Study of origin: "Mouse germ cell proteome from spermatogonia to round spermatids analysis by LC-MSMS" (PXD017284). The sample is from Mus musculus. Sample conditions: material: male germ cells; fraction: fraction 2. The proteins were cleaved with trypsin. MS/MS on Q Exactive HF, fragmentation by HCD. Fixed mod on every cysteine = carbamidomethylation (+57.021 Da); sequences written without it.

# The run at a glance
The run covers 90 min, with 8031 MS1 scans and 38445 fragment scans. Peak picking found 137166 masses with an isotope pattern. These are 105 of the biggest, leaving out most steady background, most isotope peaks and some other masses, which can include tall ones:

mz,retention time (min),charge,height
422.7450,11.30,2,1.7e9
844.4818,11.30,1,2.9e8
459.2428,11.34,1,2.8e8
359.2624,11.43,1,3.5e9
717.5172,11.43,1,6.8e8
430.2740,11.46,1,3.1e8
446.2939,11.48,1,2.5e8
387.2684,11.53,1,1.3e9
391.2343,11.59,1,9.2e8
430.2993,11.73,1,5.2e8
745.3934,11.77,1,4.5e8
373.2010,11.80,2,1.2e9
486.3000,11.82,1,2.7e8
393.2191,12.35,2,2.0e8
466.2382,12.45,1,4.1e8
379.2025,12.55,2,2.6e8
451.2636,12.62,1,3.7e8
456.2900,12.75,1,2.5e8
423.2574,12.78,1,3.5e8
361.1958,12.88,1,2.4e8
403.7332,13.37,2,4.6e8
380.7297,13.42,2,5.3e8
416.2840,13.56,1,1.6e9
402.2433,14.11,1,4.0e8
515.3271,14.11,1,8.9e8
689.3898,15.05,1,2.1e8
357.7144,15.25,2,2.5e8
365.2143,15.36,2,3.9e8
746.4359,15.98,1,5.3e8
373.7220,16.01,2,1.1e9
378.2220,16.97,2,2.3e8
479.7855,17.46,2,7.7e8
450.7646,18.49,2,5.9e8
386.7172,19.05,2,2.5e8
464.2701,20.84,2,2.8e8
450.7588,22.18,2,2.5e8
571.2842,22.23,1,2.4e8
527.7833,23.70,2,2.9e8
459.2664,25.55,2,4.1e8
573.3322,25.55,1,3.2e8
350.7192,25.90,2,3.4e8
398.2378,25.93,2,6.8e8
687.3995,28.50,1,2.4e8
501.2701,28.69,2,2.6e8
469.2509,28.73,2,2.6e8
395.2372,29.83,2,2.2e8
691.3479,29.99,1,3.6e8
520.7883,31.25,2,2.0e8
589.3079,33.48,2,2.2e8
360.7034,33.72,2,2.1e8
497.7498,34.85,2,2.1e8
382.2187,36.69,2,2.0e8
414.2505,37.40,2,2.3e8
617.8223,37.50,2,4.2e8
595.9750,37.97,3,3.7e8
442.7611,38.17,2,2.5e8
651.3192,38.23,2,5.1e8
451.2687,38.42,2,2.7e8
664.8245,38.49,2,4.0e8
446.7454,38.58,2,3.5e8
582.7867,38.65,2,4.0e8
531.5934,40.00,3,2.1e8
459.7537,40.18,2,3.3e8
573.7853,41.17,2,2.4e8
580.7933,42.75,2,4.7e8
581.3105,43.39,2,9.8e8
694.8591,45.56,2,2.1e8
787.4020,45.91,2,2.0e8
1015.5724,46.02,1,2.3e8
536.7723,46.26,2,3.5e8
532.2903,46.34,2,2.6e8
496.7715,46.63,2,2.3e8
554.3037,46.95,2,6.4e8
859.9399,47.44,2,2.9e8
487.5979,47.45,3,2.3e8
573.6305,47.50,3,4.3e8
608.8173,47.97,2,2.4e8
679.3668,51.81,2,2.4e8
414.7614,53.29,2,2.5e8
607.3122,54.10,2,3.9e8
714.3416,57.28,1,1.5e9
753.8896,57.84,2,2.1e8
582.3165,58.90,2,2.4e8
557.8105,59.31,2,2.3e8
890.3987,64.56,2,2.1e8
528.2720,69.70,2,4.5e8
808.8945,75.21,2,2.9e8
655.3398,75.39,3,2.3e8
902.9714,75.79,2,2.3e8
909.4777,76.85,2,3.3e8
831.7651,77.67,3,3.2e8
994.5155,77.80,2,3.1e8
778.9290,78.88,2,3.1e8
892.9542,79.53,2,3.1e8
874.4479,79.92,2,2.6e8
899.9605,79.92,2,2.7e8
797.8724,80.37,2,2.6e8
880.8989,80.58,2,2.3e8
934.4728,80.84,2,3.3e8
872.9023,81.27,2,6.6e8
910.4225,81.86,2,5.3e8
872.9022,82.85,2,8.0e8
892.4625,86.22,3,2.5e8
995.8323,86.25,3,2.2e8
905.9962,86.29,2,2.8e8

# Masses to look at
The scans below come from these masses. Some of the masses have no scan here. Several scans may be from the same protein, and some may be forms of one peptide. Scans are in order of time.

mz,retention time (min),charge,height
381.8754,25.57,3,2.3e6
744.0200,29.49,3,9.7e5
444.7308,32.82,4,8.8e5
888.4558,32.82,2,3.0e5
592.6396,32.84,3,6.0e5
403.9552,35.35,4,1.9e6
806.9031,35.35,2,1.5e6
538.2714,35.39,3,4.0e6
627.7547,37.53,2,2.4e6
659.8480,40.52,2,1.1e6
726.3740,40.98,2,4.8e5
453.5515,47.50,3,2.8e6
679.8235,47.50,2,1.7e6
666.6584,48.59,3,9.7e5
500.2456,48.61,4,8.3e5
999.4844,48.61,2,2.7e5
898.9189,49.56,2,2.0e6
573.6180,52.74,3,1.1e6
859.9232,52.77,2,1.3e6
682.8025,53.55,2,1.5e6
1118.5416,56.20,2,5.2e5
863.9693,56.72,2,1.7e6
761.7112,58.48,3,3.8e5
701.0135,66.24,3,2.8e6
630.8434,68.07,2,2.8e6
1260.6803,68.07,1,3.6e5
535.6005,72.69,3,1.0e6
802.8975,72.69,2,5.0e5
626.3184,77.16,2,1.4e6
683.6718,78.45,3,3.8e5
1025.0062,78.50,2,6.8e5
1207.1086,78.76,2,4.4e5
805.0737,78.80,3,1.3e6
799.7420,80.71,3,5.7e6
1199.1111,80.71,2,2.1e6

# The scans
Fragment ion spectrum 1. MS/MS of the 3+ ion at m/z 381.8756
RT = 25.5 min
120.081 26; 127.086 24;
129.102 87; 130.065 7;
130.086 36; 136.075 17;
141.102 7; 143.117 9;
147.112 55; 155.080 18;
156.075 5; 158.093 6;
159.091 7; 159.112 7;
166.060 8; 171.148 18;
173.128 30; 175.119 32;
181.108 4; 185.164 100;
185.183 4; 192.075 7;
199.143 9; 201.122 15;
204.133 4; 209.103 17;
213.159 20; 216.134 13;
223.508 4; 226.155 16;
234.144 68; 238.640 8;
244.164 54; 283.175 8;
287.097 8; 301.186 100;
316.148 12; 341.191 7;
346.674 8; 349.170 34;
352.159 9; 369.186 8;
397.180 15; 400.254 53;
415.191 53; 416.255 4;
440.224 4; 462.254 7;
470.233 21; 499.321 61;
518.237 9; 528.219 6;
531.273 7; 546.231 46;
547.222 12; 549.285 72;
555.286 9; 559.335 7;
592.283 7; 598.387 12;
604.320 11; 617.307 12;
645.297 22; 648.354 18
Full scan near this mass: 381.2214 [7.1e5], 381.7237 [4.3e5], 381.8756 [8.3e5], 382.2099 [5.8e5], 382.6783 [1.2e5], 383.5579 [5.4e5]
Labelled peaks: y1-18 = 129.102 | y1-17 = 130.086 | y1 = 147.112 | y2-18 = 226.155 | y2 = 244.164 | y3-18 = 283.175 | internal-GGGD = 287.097 | y3 = 301.186 | b5-18 = 397.180 | y4 = 400.254 | b5 = 415.191 | y5 = 499.321 | a6 = 518.237 | b6-18 = 528.219 | b6 = 546.231 | y6 = 598.387 | a7 = 617.307 | b7 = 645.297
Interpretation: KGGGDMVVVGPK
Confidence: 0.99
From: Tudor and KH domain-containing protein (Tdrkh, Q80VL1)

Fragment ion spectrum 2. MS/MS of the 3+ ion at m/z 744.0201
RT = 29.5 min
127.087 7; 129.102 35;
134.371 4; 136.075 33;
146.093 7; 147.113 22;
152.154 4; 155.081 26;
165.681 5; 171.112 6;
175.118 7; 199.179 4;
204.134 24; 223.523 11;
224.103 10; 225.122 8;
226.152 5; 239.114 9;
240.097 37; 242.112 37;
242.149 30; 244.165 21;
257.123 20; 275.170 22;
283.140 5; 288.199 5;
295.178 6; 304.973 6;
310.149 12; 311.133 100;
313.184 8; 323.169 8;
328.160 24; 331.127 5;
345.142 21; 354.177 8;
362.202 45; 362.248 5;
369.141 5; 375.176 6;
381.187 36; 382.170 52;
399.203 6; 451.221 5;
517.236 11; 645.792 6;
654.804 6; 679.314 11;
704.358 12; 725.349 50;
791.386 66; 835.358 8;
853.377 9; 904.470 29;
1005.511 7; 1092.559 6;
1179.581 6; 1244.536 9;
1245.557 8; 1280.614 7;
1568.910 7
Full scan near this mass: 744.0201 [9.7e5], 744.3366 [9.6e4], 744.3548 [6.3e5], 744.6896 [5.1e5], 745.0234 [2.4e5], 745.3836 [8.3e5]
Labelled peaks: a2 = 127.087 | y1-18 = 129.102 | y1 = 147.113 | b2 = 155.081 | y2 = 204.134 | b3-18 = 224.103 | b3 = 242.112 | y3 = 275.170 | b4-18 = 323.169 | y4 = 362.202 | b12-18^2+ = 517.236 | b8 = 679.314 | y7 = 704.358 | y8 = 791.386 | b10-18 = 835.358 | b10 = 853.377 | y9 = 904.470 | y10 = 1005.511 | y12 = 1179.581
Interpretation: PGSVGSGHSSPTSSTLSENVSAGK
Confidence: 0.99
From: Histone-lysine N-methyltransferase SETDB1 (Setdb1, O88974)

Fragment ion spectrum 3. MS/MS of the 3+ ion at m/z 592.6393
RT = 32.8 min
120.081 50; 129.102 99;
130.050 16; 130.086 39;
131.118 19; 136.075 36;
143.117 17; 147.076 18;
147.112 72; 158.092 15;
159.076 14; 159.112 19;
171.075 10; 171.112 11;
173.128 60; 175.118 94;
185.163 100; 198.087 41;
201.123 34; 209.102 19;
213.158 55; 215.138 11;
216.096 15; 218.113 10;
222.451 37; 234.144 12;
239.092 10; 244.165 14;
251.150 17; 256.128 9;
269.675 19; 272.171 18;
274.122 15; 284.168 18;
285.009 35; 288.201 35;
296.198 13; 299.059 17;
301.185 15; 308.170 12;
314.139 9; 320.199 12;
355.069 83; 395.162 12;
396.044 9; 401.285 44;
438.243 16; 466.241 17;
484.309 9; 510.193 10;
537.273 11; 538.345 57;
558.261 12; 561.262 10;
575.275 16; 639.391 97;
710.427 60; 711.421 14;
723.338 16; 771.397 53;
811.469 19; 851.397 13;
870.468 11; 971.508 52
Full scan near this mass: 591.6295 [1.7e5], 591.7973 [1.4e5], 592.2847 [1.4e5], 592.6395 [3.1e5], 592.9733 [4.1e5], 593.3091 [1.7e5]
Labelled peaks: y1-17 = 158.092 | b2 = 159.076 | y1 = 175.118 | b3-18 = 198.087 | b3 = 216.096 | y4^2+ = 269.675 | y2 = 288.201 | internal-GLH = 308.170 | y5^2+ = 320.199 | internal-HAAD = 395.162 | y3 = 401.285 | a5 = 438.243 | b5 = 466.241 | b6 = 537.273 | y4 = 538.345 | y5 = 639.391 | y6 = 710.427 | b8 = 723.338 | y7 = 811.469 | b9 = 851.397
Interpretation: ASGLHAADQNTATHLIR
Confidence: 0.99
From: [Pyruvate dehydrogenase [acetyl-transferring]]-phosphatase 2, mitochondrial (Pdp2, Q504M2)

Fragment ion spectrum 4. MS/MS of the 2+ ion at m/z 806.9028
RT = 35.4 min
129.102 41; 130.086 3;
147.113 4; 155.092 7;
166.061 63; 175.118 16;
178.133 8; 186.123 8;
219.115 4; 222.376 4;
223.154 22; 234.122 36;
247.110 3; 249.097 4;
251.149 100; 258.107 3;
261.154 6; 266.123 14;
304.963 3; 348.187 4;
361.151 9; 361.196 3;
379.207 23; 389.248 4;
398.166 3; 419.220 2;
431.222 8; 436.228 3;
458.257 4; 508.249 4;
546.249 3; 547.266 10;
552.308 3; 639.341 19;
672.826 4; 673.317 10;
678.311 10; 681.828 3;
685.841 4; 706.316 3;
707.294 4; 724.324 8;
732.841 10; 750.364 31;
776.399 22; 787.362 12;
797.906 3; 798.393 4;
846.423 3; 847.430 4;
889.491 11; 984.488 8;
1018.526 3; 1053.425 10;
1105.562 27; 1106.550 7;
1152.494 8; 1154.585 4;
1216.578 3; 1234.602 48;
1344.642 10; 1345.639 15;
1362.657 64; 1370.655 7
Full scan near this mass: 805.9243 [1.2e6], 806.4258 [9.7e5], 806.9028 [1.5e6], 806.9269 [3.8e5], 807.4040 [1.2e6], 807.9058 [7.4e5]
Labelled peaks: y1 = 175.118 | a2 = 223.154 | b2 = 251.149 | internal-QE = 258.107 | internal-HQ = 266.123 | b3-18 = 361.196 | b3 = 379.207 | y3 = 389.248 | b4 = 508.249 | y4 = 552.308 | y5 = 639.341 | y11-18^2+ = 672.826 | y11-17^2+ = 673.317 | y11^2+ = 681.828 | b6-18 = 706.316 | b6-17 = 707.294 | b6 = 724.324 | y12^2+ = 750.364 | y6 = 776.399 | parent-18^2+ = 797.906 | parent-17^2+ = 798.393 | y7 = 889.491 | y8 = 1018.526 | y9 = 1105.562 | y10-18 = 1216.578 | y10 = 1234.602 | y11-18 = 1344.642 | y11-17 = 1345.639 | y11 = 1362.657
Interpretation: IHQESELHSYLTR
Confidence: 0.99
From: E3 ubiquitin-protein ligase CHIP (Stub1, Q9WUD1)
Another precursor seems to contribute: KITDGLHGLQEASNK, charge 2, m/z 805.92; its peaks: y1 = 147.113 | y2 = 261.154 | y3 = 348.187 | y4 = 419.220 | b4 = 458.257 | y8 = 846.423

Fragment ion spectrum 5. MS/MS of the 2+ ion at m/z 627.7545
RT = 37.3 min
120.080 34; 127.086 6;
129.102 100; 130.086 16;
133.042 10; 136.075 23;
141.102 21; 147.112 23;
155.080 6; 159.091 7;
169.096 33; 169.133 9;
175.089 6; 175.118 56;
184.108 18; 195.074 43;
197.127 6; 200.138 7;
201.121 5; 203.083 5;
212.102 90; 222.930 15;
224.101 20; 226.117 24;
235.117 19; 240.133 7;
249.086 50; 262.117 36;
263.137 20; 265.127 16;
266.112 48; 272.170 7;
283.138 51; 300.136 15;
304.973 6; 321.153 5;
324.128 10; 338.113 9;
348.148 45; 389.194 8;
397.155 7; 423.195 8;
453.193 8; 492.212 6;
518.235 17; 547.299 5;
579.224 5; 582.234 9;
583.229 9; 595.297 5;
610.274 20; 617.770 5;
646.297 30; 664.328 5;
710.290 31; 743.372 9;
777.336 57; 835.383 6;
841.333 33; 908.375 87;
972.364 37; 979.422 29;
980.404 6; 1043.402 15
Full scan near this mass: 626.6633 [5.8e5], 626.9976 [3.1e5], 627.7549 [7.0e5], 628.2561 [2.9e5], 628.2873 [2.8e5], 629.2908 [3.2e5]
Labelled peaks: y1 = 175.118 | a2 = 184.108 | b2-17 = 195.074 | b2 = 212.102 | b3-18 = 265.127 | b3-17 = 266.112 | b3 = 283.138 | internal-PAM = 300.136 | y3-64 = 389.194 | b4-17 = 397.155 | y3 = 453.193 | y4-64 = 518.235 | y4 = 582.234 | y5-64 = 646.297 | y5 = 710.290 | y6-64 = 777.336 | y6 = 841.333 | y7-64 = 908.375 | y7 = 972.364 | y8 = 1043.402
Interpretation: NPAMMQEM[+15.9949]MR
Confidence: 0.50
Other contenders: NPAMMQEMM[+15.9949]R, 0.50
Positional isomers that this scan does not fully resolve.
From: Ubiquilin-1 (Ubqln1, Q8R317) (or a close relative)

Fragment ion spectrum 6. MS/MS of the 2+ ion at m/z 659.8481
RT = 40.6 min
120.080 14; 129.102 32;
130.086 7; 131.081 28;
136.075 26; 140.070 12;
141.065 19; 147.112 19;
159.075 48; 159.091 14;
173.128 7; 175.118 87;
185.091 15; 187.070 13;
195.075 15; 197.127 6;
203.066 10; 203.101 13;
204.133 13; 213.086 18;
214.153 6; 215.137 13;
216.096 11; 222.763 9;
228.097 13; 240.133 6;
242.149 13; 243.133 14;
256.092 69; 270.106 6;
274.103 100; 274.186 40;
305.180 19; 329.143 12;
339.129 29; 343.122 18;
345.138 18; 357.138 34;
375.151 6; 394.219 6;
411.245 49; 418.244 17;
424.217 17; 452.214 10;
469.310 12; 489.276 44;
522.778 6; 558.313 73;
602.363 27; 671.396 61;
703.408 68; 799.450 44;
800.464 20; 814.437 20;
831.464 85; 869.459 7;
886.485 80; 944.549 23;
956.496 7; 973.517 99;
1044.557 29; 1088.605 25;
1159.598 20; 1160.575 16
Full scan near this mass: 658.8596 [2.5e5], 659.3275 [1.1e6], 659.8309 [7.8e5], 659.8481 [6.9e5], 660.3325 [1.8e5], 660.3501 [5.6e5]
Labelled peaks: y1 = 175.118 | a2 = 203.101 | b2-18 = 213.086 | b3-18 = 270.106 | b4-18 = 357.138 | b4 = 375.151 | y4 = 418.244 | y5 = 489.276 | y6 = 602.363 | y7 = 703.408 | y8-17 = 814.437 | y8 = 831.464 | y9 = 944.549 | y11 = 1088.605
Interpretation: ETGSIQTIAATAR
Confidence: 0.99
From: Melanoma-associated antigen D1 (Tro, Q6DIC6)
Another precursor seems to contribute: ASDASSQLFHVR, charge 2, m/z 659.33; its peaks: b2 = 159.075 | b3 = 274.103 | y2 = 274.186 | b4 = 345.138 | y3 = 411.245 | y4 = 558.313 | y5 = 671.396 | y6 = 799.450 | y7 = 886.485 | y8 = 973.517 | y9 = 1044.557

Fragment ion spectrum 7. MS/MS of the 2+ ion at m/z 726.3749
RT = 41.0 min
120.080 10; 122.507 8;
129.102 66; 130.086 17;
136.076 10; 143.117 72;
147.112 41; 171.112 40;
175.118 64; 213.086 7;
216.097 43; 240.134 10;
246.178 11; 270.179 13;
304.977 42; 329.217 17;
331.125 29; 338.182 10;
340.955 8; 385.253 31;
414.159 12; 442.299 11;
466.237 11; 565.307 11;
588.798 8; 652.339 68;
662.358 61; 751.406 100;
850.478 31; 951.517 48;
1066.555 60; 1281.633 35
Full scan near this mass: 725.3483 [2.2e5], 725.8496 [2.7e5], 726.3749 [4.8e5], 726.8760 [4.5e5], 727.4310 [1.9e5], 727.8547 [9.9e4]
Labelled peaks: imm. Y = 136.076 | a2 = 143.117 | b2 = 171.112 | y1 = 175.118 | internal-SQ = 216.097 | b3-18 = 240.134 | internal-SQD = 331.125 | y2 = 338.182 | y3 = 466.237 | y4 = 565.307 | y10-18^2+ = 588.798 | y5 = 652.339 | y6 = 751.406 | y7 = 850.478 | y8 = 951.517 | y9 = 1066.555 | y11 = 1281.633
Interpretation: AVSQDTVVSVQYR
Confidence: 0.99
From: Ferredoxin-fold anticodon-binding domain-containing protein 1 homolog (Fdxacb1, Q3UY23)

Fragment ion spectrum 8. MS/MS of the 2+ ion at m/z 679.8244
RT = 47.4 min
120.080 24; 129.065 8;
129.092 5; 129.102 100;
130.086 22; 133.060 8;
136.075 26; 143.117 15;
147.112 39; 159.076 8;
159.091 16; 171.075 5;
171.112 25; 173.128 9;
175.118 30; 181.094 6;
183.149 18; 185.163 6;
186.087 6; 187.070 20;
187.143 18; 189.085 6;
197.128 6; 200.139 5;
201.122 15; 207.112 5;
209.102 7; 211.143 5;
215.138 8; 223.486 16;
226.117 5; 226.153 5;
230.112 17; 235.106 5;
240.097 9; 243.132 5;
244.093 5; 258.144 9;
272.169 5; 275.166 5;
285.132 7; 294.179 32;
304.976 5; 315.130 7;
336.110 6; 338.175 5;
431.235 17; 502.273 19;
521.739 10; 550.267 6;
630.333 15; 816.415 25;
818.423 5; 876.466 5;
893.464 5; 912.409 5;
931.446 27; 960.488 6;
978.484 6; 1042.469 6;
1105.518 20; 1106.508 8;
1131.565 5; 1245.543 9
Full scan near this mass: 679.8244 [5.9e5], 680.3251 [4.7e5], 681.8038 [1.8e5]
Labelled peaks: imm. F = 120.080 | y1-18 = 129.102 | y1-17 = 130.086 | a2 = 143.117 | y1 = 147.112 | imm. W = 159.091 | b2 = 171.112 | y2 = 294.179 | internal-GEQ = 315.130 | y3 = 431.235 | y4 = 502.273 | y8-17^2+ = 521.739 | y5 = 630.333 | y6 = 816.415 | y7 = 931.446 | y8-17 = 1042.469
Interpretation: LGEQDWQAHFK
Confidence: 0.99
From: Zinc finger protein basonuclin-2 (Bnc2, Q8BMQ3)

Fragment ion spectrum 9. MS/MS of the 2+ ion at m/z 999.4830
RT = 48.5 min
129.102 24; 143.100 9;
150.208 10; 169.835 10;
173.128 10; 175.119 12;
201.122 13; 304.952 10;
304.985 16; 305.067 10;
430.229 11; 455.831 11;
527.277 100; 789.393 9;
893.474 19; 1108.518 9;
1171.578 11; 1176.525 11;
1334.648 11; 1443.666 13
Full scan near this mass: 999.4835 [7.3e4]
Labelled peaks: y1-18 = 129.102 | a2 = 173.128 | b2 = 201.122 | y4 = 430.229 | y5 = 527.277 | b9 = 893.474 | b11 = 1171.578 | y10 = 1176.525 | b12 = 1334.648
Interpretation: SLLSGNHIAYDYHPPADK
Confidence: 0.90
From: Histone-lysine N-methyltransferase SETDB1 (Setdb1, O88974)

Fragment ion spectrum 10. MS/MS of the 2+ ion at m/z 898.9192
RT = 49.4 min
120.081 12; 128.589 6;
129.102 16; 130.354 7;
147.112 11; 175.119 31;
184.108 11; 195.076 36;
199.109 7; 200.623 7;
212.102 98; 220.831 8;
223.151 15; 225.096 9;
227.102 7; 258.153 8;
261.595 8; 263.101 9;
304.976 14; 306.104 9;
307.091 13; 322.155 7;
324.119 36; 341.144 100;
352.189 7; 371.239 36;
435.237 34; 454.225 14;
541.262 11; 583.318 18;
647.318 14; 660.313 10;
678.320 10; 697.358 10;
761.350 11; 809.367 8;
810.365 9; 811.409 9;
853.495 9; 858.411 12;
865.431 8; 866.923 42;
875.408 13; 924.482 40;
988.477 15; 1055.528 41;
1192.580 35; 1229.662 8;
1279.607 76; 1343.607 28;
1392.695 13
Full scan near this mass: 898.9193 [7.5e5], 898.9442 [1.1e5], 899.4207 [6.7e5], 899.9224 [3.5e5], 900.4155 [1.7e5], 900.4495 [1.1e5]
Labelled peaks: y1 = 175.119 | a2 = 184.108 | b2-17 = 195.076 | internal-PE-28 = 199.109 | b2 = 212.102 | internal-SH = 225.096 | internal-PE = 227.102 | y2-64 = 258.153 | y2 = 322.155 | b3-17 = 324.119 | b3 = 341.144 | y3-64 = 371.239 | y3 = 435.237 | b4 = 454.225 | b5 = 541.262 | y5-64 = 583.318 | y5 = 647.318 | b6-18 = 660.313 | b6 = 678.320 | y6-64 = 697.358 | y6 = 761.350 | b7 = 809.367 | y7-64 = 811.409 | parent-64^2+ = 866.923 | y7 = 875.408 | y8-64 = 924.482 | y8 = 988.477 | y9-64 = 1055.528 | y10-64 = 1192.580 | y11 = 1343.607 | y12-64 = 1392.695
Interpretation: NPEISHMLNNPDIM[+15.9949]R
Confidence: 0.98
From: Ubiquilin-1 (Ubqln1, Q8R317)

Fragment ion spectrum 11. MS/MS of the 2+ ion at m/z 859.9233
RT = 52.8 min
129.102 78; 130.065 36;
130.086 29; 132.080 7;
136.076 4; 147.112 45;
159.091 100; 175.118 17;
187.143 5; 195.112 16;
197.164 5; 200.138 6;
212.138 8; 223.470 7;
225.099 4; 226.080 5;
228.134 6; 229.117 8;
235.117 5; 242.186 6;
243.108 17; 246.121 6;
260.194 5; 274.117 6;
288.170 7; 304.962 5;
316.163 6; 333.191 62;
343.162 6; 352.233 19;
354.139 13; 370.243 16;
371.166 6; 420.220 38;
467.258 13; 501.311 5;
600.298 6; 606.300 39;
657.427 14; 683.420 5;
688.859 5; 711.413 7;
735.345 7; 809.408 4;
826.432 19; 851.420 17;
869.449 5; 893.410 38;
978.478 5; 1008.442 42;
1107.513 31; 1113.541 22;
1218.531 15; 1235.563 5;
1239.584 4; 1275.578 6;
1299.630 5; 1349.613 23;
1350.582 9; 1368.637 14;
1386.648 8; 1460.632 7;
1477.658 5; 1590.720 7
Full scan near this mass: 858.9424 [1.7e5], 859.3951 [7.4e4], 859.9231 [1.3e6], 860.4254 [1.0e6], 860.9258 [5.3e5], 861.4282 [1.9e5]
Labelled peaks: y1-18 = 129.102 | y1-17 = 130.086 | y1 = 147.112 | imm. W = 159.091 | internal-QV-28 = 200.138 | internal-QV = 228.134 | b2 = 242.186 | internal-QN = 243.108 | internal-WS-28 = 246.121 | internal-WS = 274.117 | y2-17 = 316.163 | y2 = 333.191 | internal-QVN[+0.9840] = 343.162 | b3-18 = 352.233 | b3 = 370.243 | internal-QNQ = 371.166 | y3 = 420.220 | b4-17 = 467.258 | y4 = 606.300 | a6 = 683.420 | b6 = 711.413 | y5 = 735.345 | b7-17 = 809.408 | b7 = 826.432 | parent-17^2+ = 851.420 | y7 = 893.410 | y8 = 1008.442 | y9 = 1107.513 | b10 = 1113.541 | y10-17 = 1218.531 | y10 = 1235.563 | b11 = 1299.630 | y11 = 1349.613 | b12-18 = 1368.637 | b12 = 1386.648 | y12-17 = 1460.632 | y12 = 1477.658
Interpretation: KLQNQVN[+0.9840]GTEWSWK
Confidence: 0.99
From: Exportin-1 (Xpo1, Q6P5F9)

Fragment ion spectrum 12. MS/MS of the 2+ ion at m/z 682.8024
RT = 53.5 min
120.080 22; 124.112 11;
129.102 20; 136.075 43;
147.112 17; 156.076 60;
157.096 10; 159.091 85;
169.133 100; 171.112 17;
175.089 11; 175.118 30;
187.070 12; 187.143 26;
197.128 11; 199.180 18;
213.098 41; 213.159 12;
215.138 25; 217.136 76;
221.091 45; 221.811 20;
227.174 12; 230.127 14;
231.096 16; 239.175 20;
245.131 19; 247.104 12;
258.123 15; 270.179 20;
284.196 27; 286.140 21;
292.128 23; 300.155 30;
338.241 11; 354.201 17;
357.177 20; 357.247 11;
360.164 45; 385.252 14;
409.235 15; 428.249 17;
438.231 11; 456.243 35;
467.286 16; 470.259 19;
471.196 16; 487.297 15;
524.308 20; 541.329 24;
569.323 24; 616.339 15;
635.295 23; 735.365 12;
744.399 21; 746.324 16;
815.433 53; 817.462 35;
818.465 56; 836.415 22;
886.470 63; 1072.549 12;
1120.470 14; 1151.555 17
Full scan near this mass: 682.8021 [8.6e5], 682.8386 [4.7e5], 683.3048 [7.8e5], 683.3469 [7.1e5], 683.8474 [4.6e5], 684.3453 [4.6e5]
Labelled peaks: imm. F = 120.080 | y1 = 156.076 | y2 = 213.098 | a2 = 217.136 | b2 = 245.131 | b3 = 360.164 | y4-17 = 471.196 | y5 = 635.295 | y6-17 = 746.324 | y9 = 1120.470
Interpretation: LMDNQQFQFGH
Confidence: 0.99
From: Alkyldihydroxyacetonephosphate synthase, peroxisomal (Agps, Q8C0I1)

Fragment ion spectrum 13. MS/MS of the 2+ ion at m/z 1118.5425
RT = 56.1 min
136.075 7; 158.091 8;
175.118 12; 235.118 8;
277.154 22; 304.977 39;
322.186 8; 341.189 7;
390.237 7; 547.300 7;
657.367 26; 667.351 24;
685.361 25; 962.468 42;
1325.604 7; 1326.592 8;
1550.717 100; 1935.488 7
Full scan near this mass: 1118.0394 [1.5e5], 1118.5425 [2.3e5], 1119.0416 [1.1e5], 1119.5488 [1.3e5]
Labelled peaks: imm. Y = 136.075 | y1-17 = 158.091 | y1 = 175.118 | internal-HP = 235.118 | b2 = 277.154 | b3 = 390.237 | a6 = 657.367 | b6-18 = 667.351 | b6 = 685.361 | y10 = 962.468 | y13 = 1325.604 | y15 = 1550.717
Interpretation: LYLASHPQYAEPGAEAAFSGR isolated at M+1
Confidence: 0.90
From: SH2B adapter protein 1 (Sh2b1, Q91ZM2)

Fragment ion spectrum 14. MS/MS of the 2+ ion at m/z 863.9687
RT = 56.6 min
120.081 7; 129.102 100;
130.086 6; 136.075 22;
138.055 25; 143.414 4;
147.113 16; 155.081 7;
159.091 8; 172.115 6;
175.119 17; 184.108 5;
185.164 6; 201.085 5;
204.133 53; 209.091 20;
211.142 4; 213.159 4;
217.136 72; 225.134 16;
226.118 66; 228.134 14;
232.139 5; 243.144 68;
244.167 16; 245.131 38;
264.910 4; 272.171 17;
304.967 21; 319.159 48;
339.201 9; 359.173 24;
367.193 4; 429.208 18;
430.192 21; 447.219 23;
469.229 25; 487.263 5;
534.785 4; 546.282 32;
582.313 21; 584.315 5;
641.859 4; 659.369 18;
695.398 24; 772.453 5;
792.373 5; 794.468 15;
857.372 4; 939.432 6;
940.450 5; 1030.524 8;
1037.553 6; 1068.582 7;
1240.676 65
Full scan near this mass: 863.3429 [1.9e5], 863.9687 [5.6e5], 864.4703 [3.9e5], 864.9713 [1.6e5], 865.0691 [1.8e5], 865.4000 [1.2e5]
Labelled peaks: no ion series assigned
Interpretation: none found

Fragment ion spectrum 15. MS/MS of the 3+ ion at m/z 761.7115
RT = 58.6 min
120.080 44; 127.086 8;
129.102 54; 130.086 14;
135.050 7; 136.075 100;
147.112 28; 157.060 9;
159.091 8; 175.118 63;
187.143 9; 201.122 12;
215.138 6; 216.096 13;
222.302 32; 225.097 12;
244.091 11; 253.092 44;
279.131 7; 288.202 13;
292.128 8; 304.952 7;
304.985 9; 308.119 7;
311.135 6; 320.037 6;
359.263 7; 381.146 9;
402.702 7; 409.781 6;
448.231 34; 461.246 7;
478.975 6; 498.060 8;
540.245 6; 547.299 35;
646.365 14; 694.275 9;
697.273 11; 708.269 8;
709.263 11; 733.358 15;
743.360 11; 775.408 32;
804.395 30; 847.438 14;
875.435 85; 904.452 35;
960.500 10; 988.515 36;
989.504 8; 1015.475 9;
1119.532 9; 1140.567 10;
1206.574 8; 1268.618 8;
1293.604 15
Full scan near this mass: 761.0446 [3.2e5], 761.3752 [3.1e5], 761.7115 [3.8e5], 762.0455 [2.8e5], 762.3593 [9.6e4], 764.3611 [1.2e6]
Labelled peaks: imm. F = 120.080 | y1 = 175.118 | internal-LS = 201.122 | internal-SQ = 216.096 | y2 = 288.202 | b7^2+ = 402.702 | y3 = 448.231 | y4 = 547.299 | y5 = 646.365 | b6 = 733.358 | y6 = 775.408 | b7 = 804.395 | a8 = 847.438 | b8 = 875.435 | y7 = 904.452 | b9 = 988.515 | y8-17 = 1015.475 | y9 = 1119.532 | y10 = 1206.574 | y11 = 1293.604
Interpretation: RFQATEAALSSSQEEVVCLR isolated at M+2
Confidence: 0.99
From: Kinesin-like protein KIFC1 (Kifc1, Q9QWT9)

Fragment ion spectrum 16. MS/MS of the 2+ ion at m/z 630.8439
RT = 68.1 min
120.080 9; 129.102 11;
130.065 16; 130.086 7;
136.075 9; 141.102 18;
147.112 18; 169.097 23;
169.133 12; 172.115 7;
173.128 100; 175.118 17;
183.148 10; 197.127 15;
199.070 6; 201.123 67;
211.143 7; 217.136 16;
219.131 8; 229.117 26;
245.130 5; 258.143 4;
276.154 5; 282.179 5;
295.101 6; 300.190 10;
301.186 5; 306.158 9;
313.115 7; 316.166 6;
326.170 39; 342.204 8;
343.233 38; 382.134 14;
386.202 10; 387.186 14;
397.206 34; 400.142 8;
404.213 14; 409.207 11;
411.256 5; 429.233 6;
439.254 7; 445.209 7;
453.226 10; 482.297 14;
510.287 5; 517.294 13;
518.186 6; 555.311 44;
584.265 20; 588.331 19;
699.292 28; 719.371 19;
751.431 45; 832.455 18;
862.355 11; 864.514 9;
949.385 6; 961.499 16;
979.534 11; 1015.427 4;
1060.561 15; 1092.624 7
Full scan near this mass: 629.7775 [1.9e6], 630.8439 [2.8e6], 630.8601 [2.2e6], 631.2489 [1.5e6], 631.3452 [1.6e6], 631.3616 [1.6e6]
Labelled peaks: y1-18 = 129.102 | y1-17 = 130.086 | y1 = 147.112 | a2 = 173.128 | b2 = 201.123 | y2-18 = 258.143 | y2 = 276.154 | b3-18 = 282.179 | b3 = 300.190 | internal-LMA = 316.166 | internal-IVE = 342.204 | y3-18 = 386.202 | y3-17 = 387.186 | y3 = 404.213 | b4 = 429.233 | internal-ELMA = 445.209 | y4 = 517.294 | y5 = 588.331 | y6 = 719.371 | y7 = 832.455 | y8 = 961.499 | y9 = 1060.561
Interpretation: SIVELMAIQEK
Confidence: 0.99
From: Zinc finger protein basonuclin-2 (Bnc2, Q8BMQ3) (or a close relative)
Another precursor seems to contribute: APLDIPVPDPVK, charge 2, m/z 630.86; its peaks: b2 = 169.097 | y3 = 343.233 | b4 = 397.206 | b5 = 510.287 | y5 = 555.311 | y7 = 751.431 | y8 = 864.514 | y10 = 1092.624

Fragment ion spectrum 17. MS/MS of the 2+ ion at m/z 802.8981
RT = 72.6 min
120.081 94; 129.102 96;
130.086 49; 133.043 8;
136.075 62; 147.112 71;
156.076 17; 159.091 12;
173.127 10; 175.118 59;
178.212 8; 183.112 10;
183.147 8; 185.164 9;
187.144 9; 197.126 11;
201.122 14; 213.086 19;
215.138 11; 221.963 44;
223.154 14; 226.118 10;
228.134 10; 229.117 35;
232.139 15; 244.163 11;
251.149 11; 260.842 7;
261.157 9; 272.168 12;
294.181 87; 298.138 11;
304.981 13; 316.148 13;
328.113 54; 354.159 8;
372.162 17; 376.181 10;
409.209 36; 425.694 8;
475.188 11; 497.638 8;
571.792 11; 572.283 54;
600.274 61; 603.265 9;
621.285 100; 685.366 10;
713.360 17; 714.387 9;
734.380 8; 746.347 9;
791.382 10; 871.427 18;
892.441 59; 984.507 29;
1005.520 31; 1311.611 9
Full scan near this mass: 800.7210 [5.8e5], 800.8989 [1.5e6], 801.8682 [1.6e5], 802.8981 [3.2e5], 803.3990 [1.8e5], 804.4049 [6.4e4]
Labelled peaks: imm. F = 120.081 | y1-18 = 129.102 | y1-17 = 130.086 | y1 = 147.112 | internal-IT-28 = 187.144 | internal-IT-18 = 197.126 | a2 = 201.122 | internal-PD = 213.086 | internal-IT = 215.138 | internal-HI-28 = 223.154 | b2 = 229.117 | internal-HI = 251.149 | y2 = 294.181 | b3-18 = 298.138 | b3 = 316.148 | internal-PDD = 328.113 | internal-SFH = 372.162 | y3 = 409.209 | y10^2+ = 571.792 | a5 = 572.283 | b5 = 600.274 | y5-18 = 603.265 | y5 = 621.285 | a6 = 685.366 | b6 = 713.360 | y6 = 734.380 | y13^2+ = 746.347 | y7 = 791.382 | b8 = 871.427 | y8 = 892.441 | b9 = 984.507 | y9 = 1005.520 | b12 = 1311.611
Interpretation: IDSFHITGLPDDFK
Confidence: 0.99
From: Intermembrane lipid transfer protein VPS13A (Vps13a, Q5H8C4)

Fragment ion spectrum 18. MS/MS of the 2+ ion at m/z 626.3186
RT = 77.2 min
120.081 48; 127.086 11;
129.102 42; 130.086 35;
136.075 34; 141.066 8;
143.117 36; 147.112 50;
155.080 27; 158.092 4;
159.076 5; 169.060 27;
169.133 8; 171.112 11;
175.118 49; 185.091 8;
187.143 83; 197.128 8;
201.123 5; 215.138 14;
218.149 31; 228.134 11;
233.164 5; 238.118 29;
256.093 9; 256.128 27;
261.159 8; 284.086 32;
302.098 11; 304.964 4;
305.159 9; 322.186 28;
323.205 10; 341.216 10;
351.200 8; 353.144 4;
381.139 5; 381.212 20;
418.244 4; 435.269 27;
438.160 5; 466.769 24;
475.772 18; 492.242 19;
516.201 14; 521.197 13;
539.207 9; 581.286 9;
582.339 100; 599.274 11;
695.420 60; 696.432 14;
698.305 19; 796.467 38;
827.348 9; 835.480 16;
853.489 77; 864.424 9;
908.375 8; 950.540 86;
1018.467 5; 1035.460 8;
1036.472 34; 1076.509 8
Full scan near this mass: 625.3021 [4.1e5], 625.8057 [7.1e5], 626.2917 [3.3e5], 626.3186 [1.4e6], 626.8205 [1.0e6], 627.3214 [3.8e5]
Labelled peaks: imm. F = 120.081 | internal-PG-28 = 127.086 | internal-PG = 155.080 | y1-17 = 158.092 | a2 = 159.076 | b2-18 = 169.060 | y1 = 175.118 | internal-TI-28 = 187.143 | internal-TI-18 = 197.128 | internal-TI = 215.138 | internal-IF-28 = 233.164 | internal-PGT-18 = 238.118 | internal-PGT = 256.128 | internal-IF = 261.159 | b3-18 = 284.086 | b3 = 302.098 | y2-17 = 305.159 | y2 = 322.186 | b4-18 = 381.139 | y3-17 = 418.244 | y3 = 435.269 | b5-18 = 438.160 | y8-18^2+ = 466.769 | y8^2+ = 475.772 | b6-18 = 539.207 | y4 = 582.339 | y5 = 695.420 | y6 = 796.467 | y7-18 = 835.480 | y7 = 853.489 | y8 = 950.540
Interpretation: EGDPGTIFLFR
Confidence: 0.99
From: Required for meiotic nuclear division protein 1 homolog (Rmnd1, Q8CI78)

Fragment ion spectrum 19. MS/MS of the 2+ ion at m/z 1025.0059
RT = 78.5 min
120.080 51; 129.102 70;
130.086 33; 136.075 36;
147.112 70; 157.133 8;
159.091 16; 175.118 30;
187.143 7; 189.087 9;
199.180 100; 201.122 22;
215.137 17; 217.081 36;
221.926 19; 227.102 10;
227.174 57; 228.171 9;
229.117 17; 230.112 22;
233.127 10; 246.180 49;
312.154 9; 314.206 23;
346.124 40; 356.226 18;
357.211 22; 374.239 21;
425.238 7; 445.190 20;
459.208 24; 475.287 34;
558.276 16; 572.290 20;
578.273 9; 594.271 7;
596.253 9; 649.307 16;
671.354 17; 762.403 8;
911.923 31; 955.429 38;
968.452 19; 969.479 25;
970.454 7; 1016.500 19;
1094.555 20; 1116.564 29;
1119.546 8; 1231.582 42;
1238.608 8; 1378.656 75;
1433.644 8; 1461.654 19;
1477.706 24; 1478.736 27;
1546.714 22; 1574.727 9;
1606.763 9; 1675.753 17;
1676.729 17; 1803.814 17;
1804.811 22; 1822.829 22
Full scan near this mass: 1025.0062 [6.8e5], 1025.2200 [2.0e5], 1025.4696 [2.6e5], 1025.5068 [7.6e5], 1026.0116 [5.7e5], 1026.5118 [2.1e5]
Labelled peaks: imm. F = 120.080 | y1-18 = 129.102 | y1-17 = 130.086 | y1 = 147.112 | internal-IT-28 = 187.143 | internal-SE-28 = 189.087 | a2 = 199.180 | internal-LS = 201.122 | internal-IT = 215.137 | internal-SE = 217.081 | b2 = 227.174 | y2-18 = 228.171 | internal-EV = 229.117 | internal-TQ = 230.112 | y2 = 246.180 | b3 = 314.206 | internal-SEE = 346.124 | y3-18 = 356.226 | y3-17 = 357.211 | y3 = 374.239 | b4-18 = 425.238 | internal-SEEV = 445.190 | internal-LSEE = 459.208 | y4 = 475.287 | b5 = 572.290 | b6 = 671.354 | y16^2+ = 911.923 | b8 = 955.429 | y17^2+ = 968.452 | parent-17^2+ = 1016.500 | y11 = 1231.582 | y12 = 1378.656 | a13 = 1433.644 | b13 = 1461.654 | y13 = 1477.706 | b14 = 1574.727 | y14 = 1606.763 | b15 = 1675.753 | b16 = 1803.814 | y16-18 = 1804.811 | y16 = 1822.829
Interpretation: LLSEEVFDFSSGQITQVK and a sodium ion in place of a proton (+21.982 Da), position not fixed by the fragments
Confidence: 0.90
From: Exportin-1 (Xpo1, Q6P5F9)

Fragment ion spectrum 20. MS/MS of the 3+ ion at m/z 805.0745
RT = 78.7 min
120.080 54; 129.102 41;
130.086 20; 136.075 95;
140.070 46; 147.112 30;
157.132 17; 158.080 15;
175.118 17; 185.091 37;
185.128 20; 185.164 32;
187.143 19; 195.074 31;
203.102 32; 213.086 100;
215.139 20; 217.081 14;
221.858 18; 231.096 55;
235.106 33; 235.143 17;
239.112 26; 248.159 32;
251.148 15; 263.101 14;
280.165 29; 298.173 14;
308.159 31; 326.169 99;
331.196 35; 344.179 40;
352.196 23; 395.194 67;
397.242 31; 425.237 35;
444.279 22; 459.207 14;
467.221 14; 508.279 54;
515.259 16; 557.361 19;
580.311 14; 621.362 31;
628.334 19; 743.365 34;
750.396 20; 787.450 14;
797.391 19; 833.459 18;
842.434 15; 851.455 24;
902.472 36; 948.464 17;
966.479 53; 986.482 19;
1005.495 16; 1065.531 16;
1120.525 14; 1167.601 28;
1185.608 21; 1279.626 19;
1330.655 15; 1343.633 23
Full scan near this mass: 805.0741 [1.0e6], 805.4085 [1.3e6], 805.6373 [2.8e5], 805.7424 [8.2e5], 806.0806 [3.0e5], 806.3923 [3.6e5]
Labelled peaks: y1-18 = 129.102 | y1-17 = 130.086 | imm. Y = 136.075 | y1 = 147.112 | internal-TL-28 = 187.143 | a2 = 203.102 | b2-18 = 213.086 | internal-TL = 215.139 | internal-DT = 217.081 | b2 = 231.096 | internal-TH = 239.112 | y2 = 248.159 | internal-HL = 251.148 | b3-18 = 326.169 | y3-64 = 331.196 | b3 = 344.179 | internal-LTH = 352.196 | y3 = 395.194 | b4-18 = 425.237 | y4-64 = 444.279 | internal-DTEI = 459.207 | internal-THLD = 467.221 | y4 = 508.279 | internal-YLTH = 515.259 | y5-64 = 557.361 | y5 = 621.362 | y6 = 750.396 | y7-64 = 787.450 | y13^2+ = 797.391 | y7 = 851.455 | y8-64 = 902.472 | y8-18 = 948.464 | y8 = 966.479 | y9 = 1065.531 | b10-18 = 1167.601 | b10 = 1185.608 | b11-18 = 1330.655 | y11 = 1343.633
Interpretation: ETLVYLTHLDYVDTEIIM[+15.9949]TK
Confidence: 0.99
From: Exportin-1 (Xpo1, Q6P5F9)

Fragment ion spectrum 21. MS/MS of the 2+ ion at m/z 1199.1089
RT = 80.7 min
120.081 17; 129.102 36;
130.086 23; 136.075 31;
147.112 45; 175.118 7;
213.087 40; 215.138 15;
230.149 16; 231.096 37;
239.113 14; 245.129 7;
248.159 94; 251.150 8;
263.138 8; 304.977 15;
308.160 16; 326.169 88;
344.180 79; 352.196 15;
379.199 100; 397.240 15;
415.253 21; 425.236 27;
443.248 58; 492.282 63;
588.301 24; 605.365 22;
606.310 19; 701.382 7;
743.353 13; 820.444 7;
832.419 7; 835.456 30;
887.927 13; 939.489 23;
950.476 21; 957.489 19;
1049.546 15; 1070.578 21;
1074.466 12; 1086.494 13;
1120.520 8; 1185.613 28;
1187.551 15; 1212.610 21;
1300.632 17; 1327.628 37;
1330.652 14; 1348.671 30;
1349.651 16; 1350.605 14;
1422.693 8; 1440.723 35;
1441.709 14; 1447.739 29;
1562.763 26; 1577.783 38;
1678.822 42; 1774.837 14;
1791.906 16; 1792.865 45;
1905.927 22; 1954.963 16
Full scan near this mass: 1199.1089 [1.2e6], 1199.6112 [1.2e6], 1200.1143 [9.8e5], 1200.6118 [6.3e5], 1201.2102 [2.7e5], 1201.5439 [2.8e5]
Against scan 20, the neutral mass is about 16.00 Da lighter. Shared peaks include scan 20's b2, b3, b10, y1 and y2. Moved by the same mass: scan 20's y3 to 379.199, y4 to 492.282, y5 to 605.365, y7 to 835.456, y8 to 950.476.
Labelled peaks: y1-18 = 129.102 | y1-17 = 130.086 | imm. Y = 136.075 | y1 = 147.112 | b2-18 = 213.087 | internal-TL = 215.138 | y2-18 = 230.149 | b2 = 231.096 | internal-TH = 239.113 | internal-IM = 245.129 | y2 = 248.159 | internal-HL = 251.150 | internal-VY = 263.138 | b3-18 = 326.169 | b3 = 344.180 | internal-LTH = 352.196 | y3 = 379.199 | a4 = 415.253 | b4-18 = 425.236 | b4 = 443.248 | y4 = 492.282 | b5-18 = 588.301 | y5 = 605.365 | b5 = 606.310 | b6-18 = 701.382 | b7 = 820.444 | b14^2+ = 832.419 | y7 = 835.456 | b15-18^2+ = 887.927 | b8-18 = 939.489 | y8 = 950.476 | b8 = 957.489 | y9 = 1049.546 | b9 = 1070.578 | b10 = 1185.613 | y10 = 1212.610 | y11 = 1327.628 | b11-18 = 1330.652 | b11 = 1348.671 | y12 = 1440.723 | b12 = 1447.739 | b13 = 1562.763 | y13 = 1577.783 | y14 = 1678.822 | b15-18 = 1774.837 | y15 = 1791.906 | b15 = 1792.865 | b16 = 1905.927 | y16 = 1954.963
Interpretation: ETLVYLTHLDYVDTEIIMTK
Confidence: 0.99
From: Exportin-1 (Xpo1, Q6P5F9)

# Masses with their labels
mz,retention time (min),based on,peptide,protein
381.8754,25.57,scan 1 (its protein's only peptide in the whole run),KGGGDMVVVGPK,Tdrkh (rests on one peptide)
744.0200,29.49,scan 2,PGSVGSGHSSPTSSTLSENVSAGK,Setdb1
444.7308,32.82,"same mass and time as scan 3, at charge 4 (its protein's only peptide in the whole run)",ASGLHAADQNTATHLIR,Pdp2 (rests on one peptide)
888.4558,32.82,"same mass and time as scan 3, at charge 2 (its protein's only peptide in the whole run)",ASGLHAADQNTATHLIR,Pdp2 (rests on one peptide)
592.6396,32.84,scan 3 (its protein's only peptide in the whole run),ASGLHAADQNTATHLIR,Pdp2 (rests on one peptide)
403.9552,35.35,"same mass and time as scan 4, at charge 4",IHQESELHSYLTR,Stub1
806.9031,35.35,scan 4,IHQESELHSYLTR,Stub1
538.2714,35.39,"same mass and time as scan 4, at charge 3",IHQESELHSYLTR,Stub1
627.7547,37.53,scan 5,NPAMMQEM[+15.9949]MR (site uncertain),Ubqln1 (or a close relative)
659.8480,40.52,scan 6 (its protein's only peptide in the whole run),ETGSIQTIAATAR,Tro (rests on one peptide)
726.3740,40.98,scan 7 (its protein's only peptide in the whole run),AVSQDTVVSVQYR,Fdxacb1 (rests on one peptide)
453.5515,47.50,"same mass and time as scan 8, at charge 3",LGEQDWQAHFK,Bnc2
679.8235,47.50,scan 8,LGEQDWQAHFK,Bnc2
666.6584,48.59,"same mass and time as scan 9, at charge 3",SLLSGNHIAYDYHPPADK,Setdb1
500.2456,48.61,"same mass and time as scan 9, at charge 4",SLLSGNHIAYDYHPPADK,Setdb1
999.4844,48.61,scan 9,SLLSGNHIAYDYHPPADK,Setdb1
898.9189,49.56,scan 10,NPEISHMLNNPDIM[+15.9949]R,Ubqln1
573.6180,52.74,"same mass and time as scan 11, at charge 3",KLQNQVN[+0.9840]GTEWSWK,Xpo1
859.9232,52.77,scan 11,KLQNQVN[+0.9840]GTEWSWK,Xpo1
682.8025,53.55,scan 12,LMDNQQFQFGH,Agps
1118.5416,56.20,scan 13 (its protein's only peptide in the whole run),LYLASHPQYAEPGAEAAFSGR isolated at M+1,Sh2b1 (rests on one peptide)
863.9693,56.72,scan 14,no label,-
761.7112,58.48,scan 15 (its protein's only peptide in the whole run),RFQATEAALSSSQEEVVCLR isolated at M+2,Kifc1 (rests on one peptide)
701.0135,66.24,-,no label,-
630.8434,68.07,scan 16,SIVELMAIQEK,Bnc2 (or a close relative)
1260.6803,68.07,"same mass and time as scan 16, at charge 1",SIVELMAIQEK,Bnc2 (or a close relative)
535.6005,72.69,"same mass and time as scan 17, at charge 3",IDSFHITGLPDDFK,Vps13a
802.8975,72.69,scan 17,IDSFHITGLPDDFK,Vps13a
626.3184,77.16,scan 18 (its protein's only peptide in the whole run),EGDPGTIFLFR,Rmnd1 (rests on one peptide)
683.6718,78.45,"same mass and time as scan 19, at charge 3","LLSEEVFDFSSGQITQVK plus a sodium ion in place of a proton (+21.982 Da), site not determined",Xpo1
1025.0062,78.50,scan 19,LLSEEVFDFSSGQITQVK with a sodium ion in place of a proton (+21.982 Da) (unlocalised),Xpo1
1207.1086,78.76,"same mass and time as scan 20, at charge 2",ETLVYLTHLDYVDTEIIM[+15.9949]TK,Xpo1
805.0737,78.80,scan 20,ETLVYLTHLDYVDTEIIM[+15.9949]TK,Xpo1
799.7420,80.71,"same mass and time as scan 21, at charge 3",ETLVYLTHLDYVDTEIIMTK,Xpo1
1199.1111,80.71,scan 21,ETLVYLTHLDYVDTEIIMTK,Xpo1

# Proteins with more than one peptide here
- Scans 2 and 9: 2 peptides of Histone-lysine N-methyltransferase SETDB1 (Setdb1, O88974). These scans cover residues 240-257 and 495-518 of its 1307 residues.
- Scans 5 and 10: 2 peptides of Ubiquilin-1 (Ubqln1, Q8R317). These scans cover residues 213-227 and 235-244 of its 582 residues. 1 of the peptides could also come from a close relative.
- Scans 8 and 16: 2 peptides of Zinc finger protein basonuclin-2 (Bnc2, Q8BMQ3). These scans cover residues 21-31 and 284-294 of its 1127 residues. 1 of the peptides could also come from a close relative.
- Scans 11, 19, 20 and 21: 3 peptides of Exportin-1 (Xpo1, Q6P5F9). These scans cover residues 173-190 and 459-492 of its 1071 residues.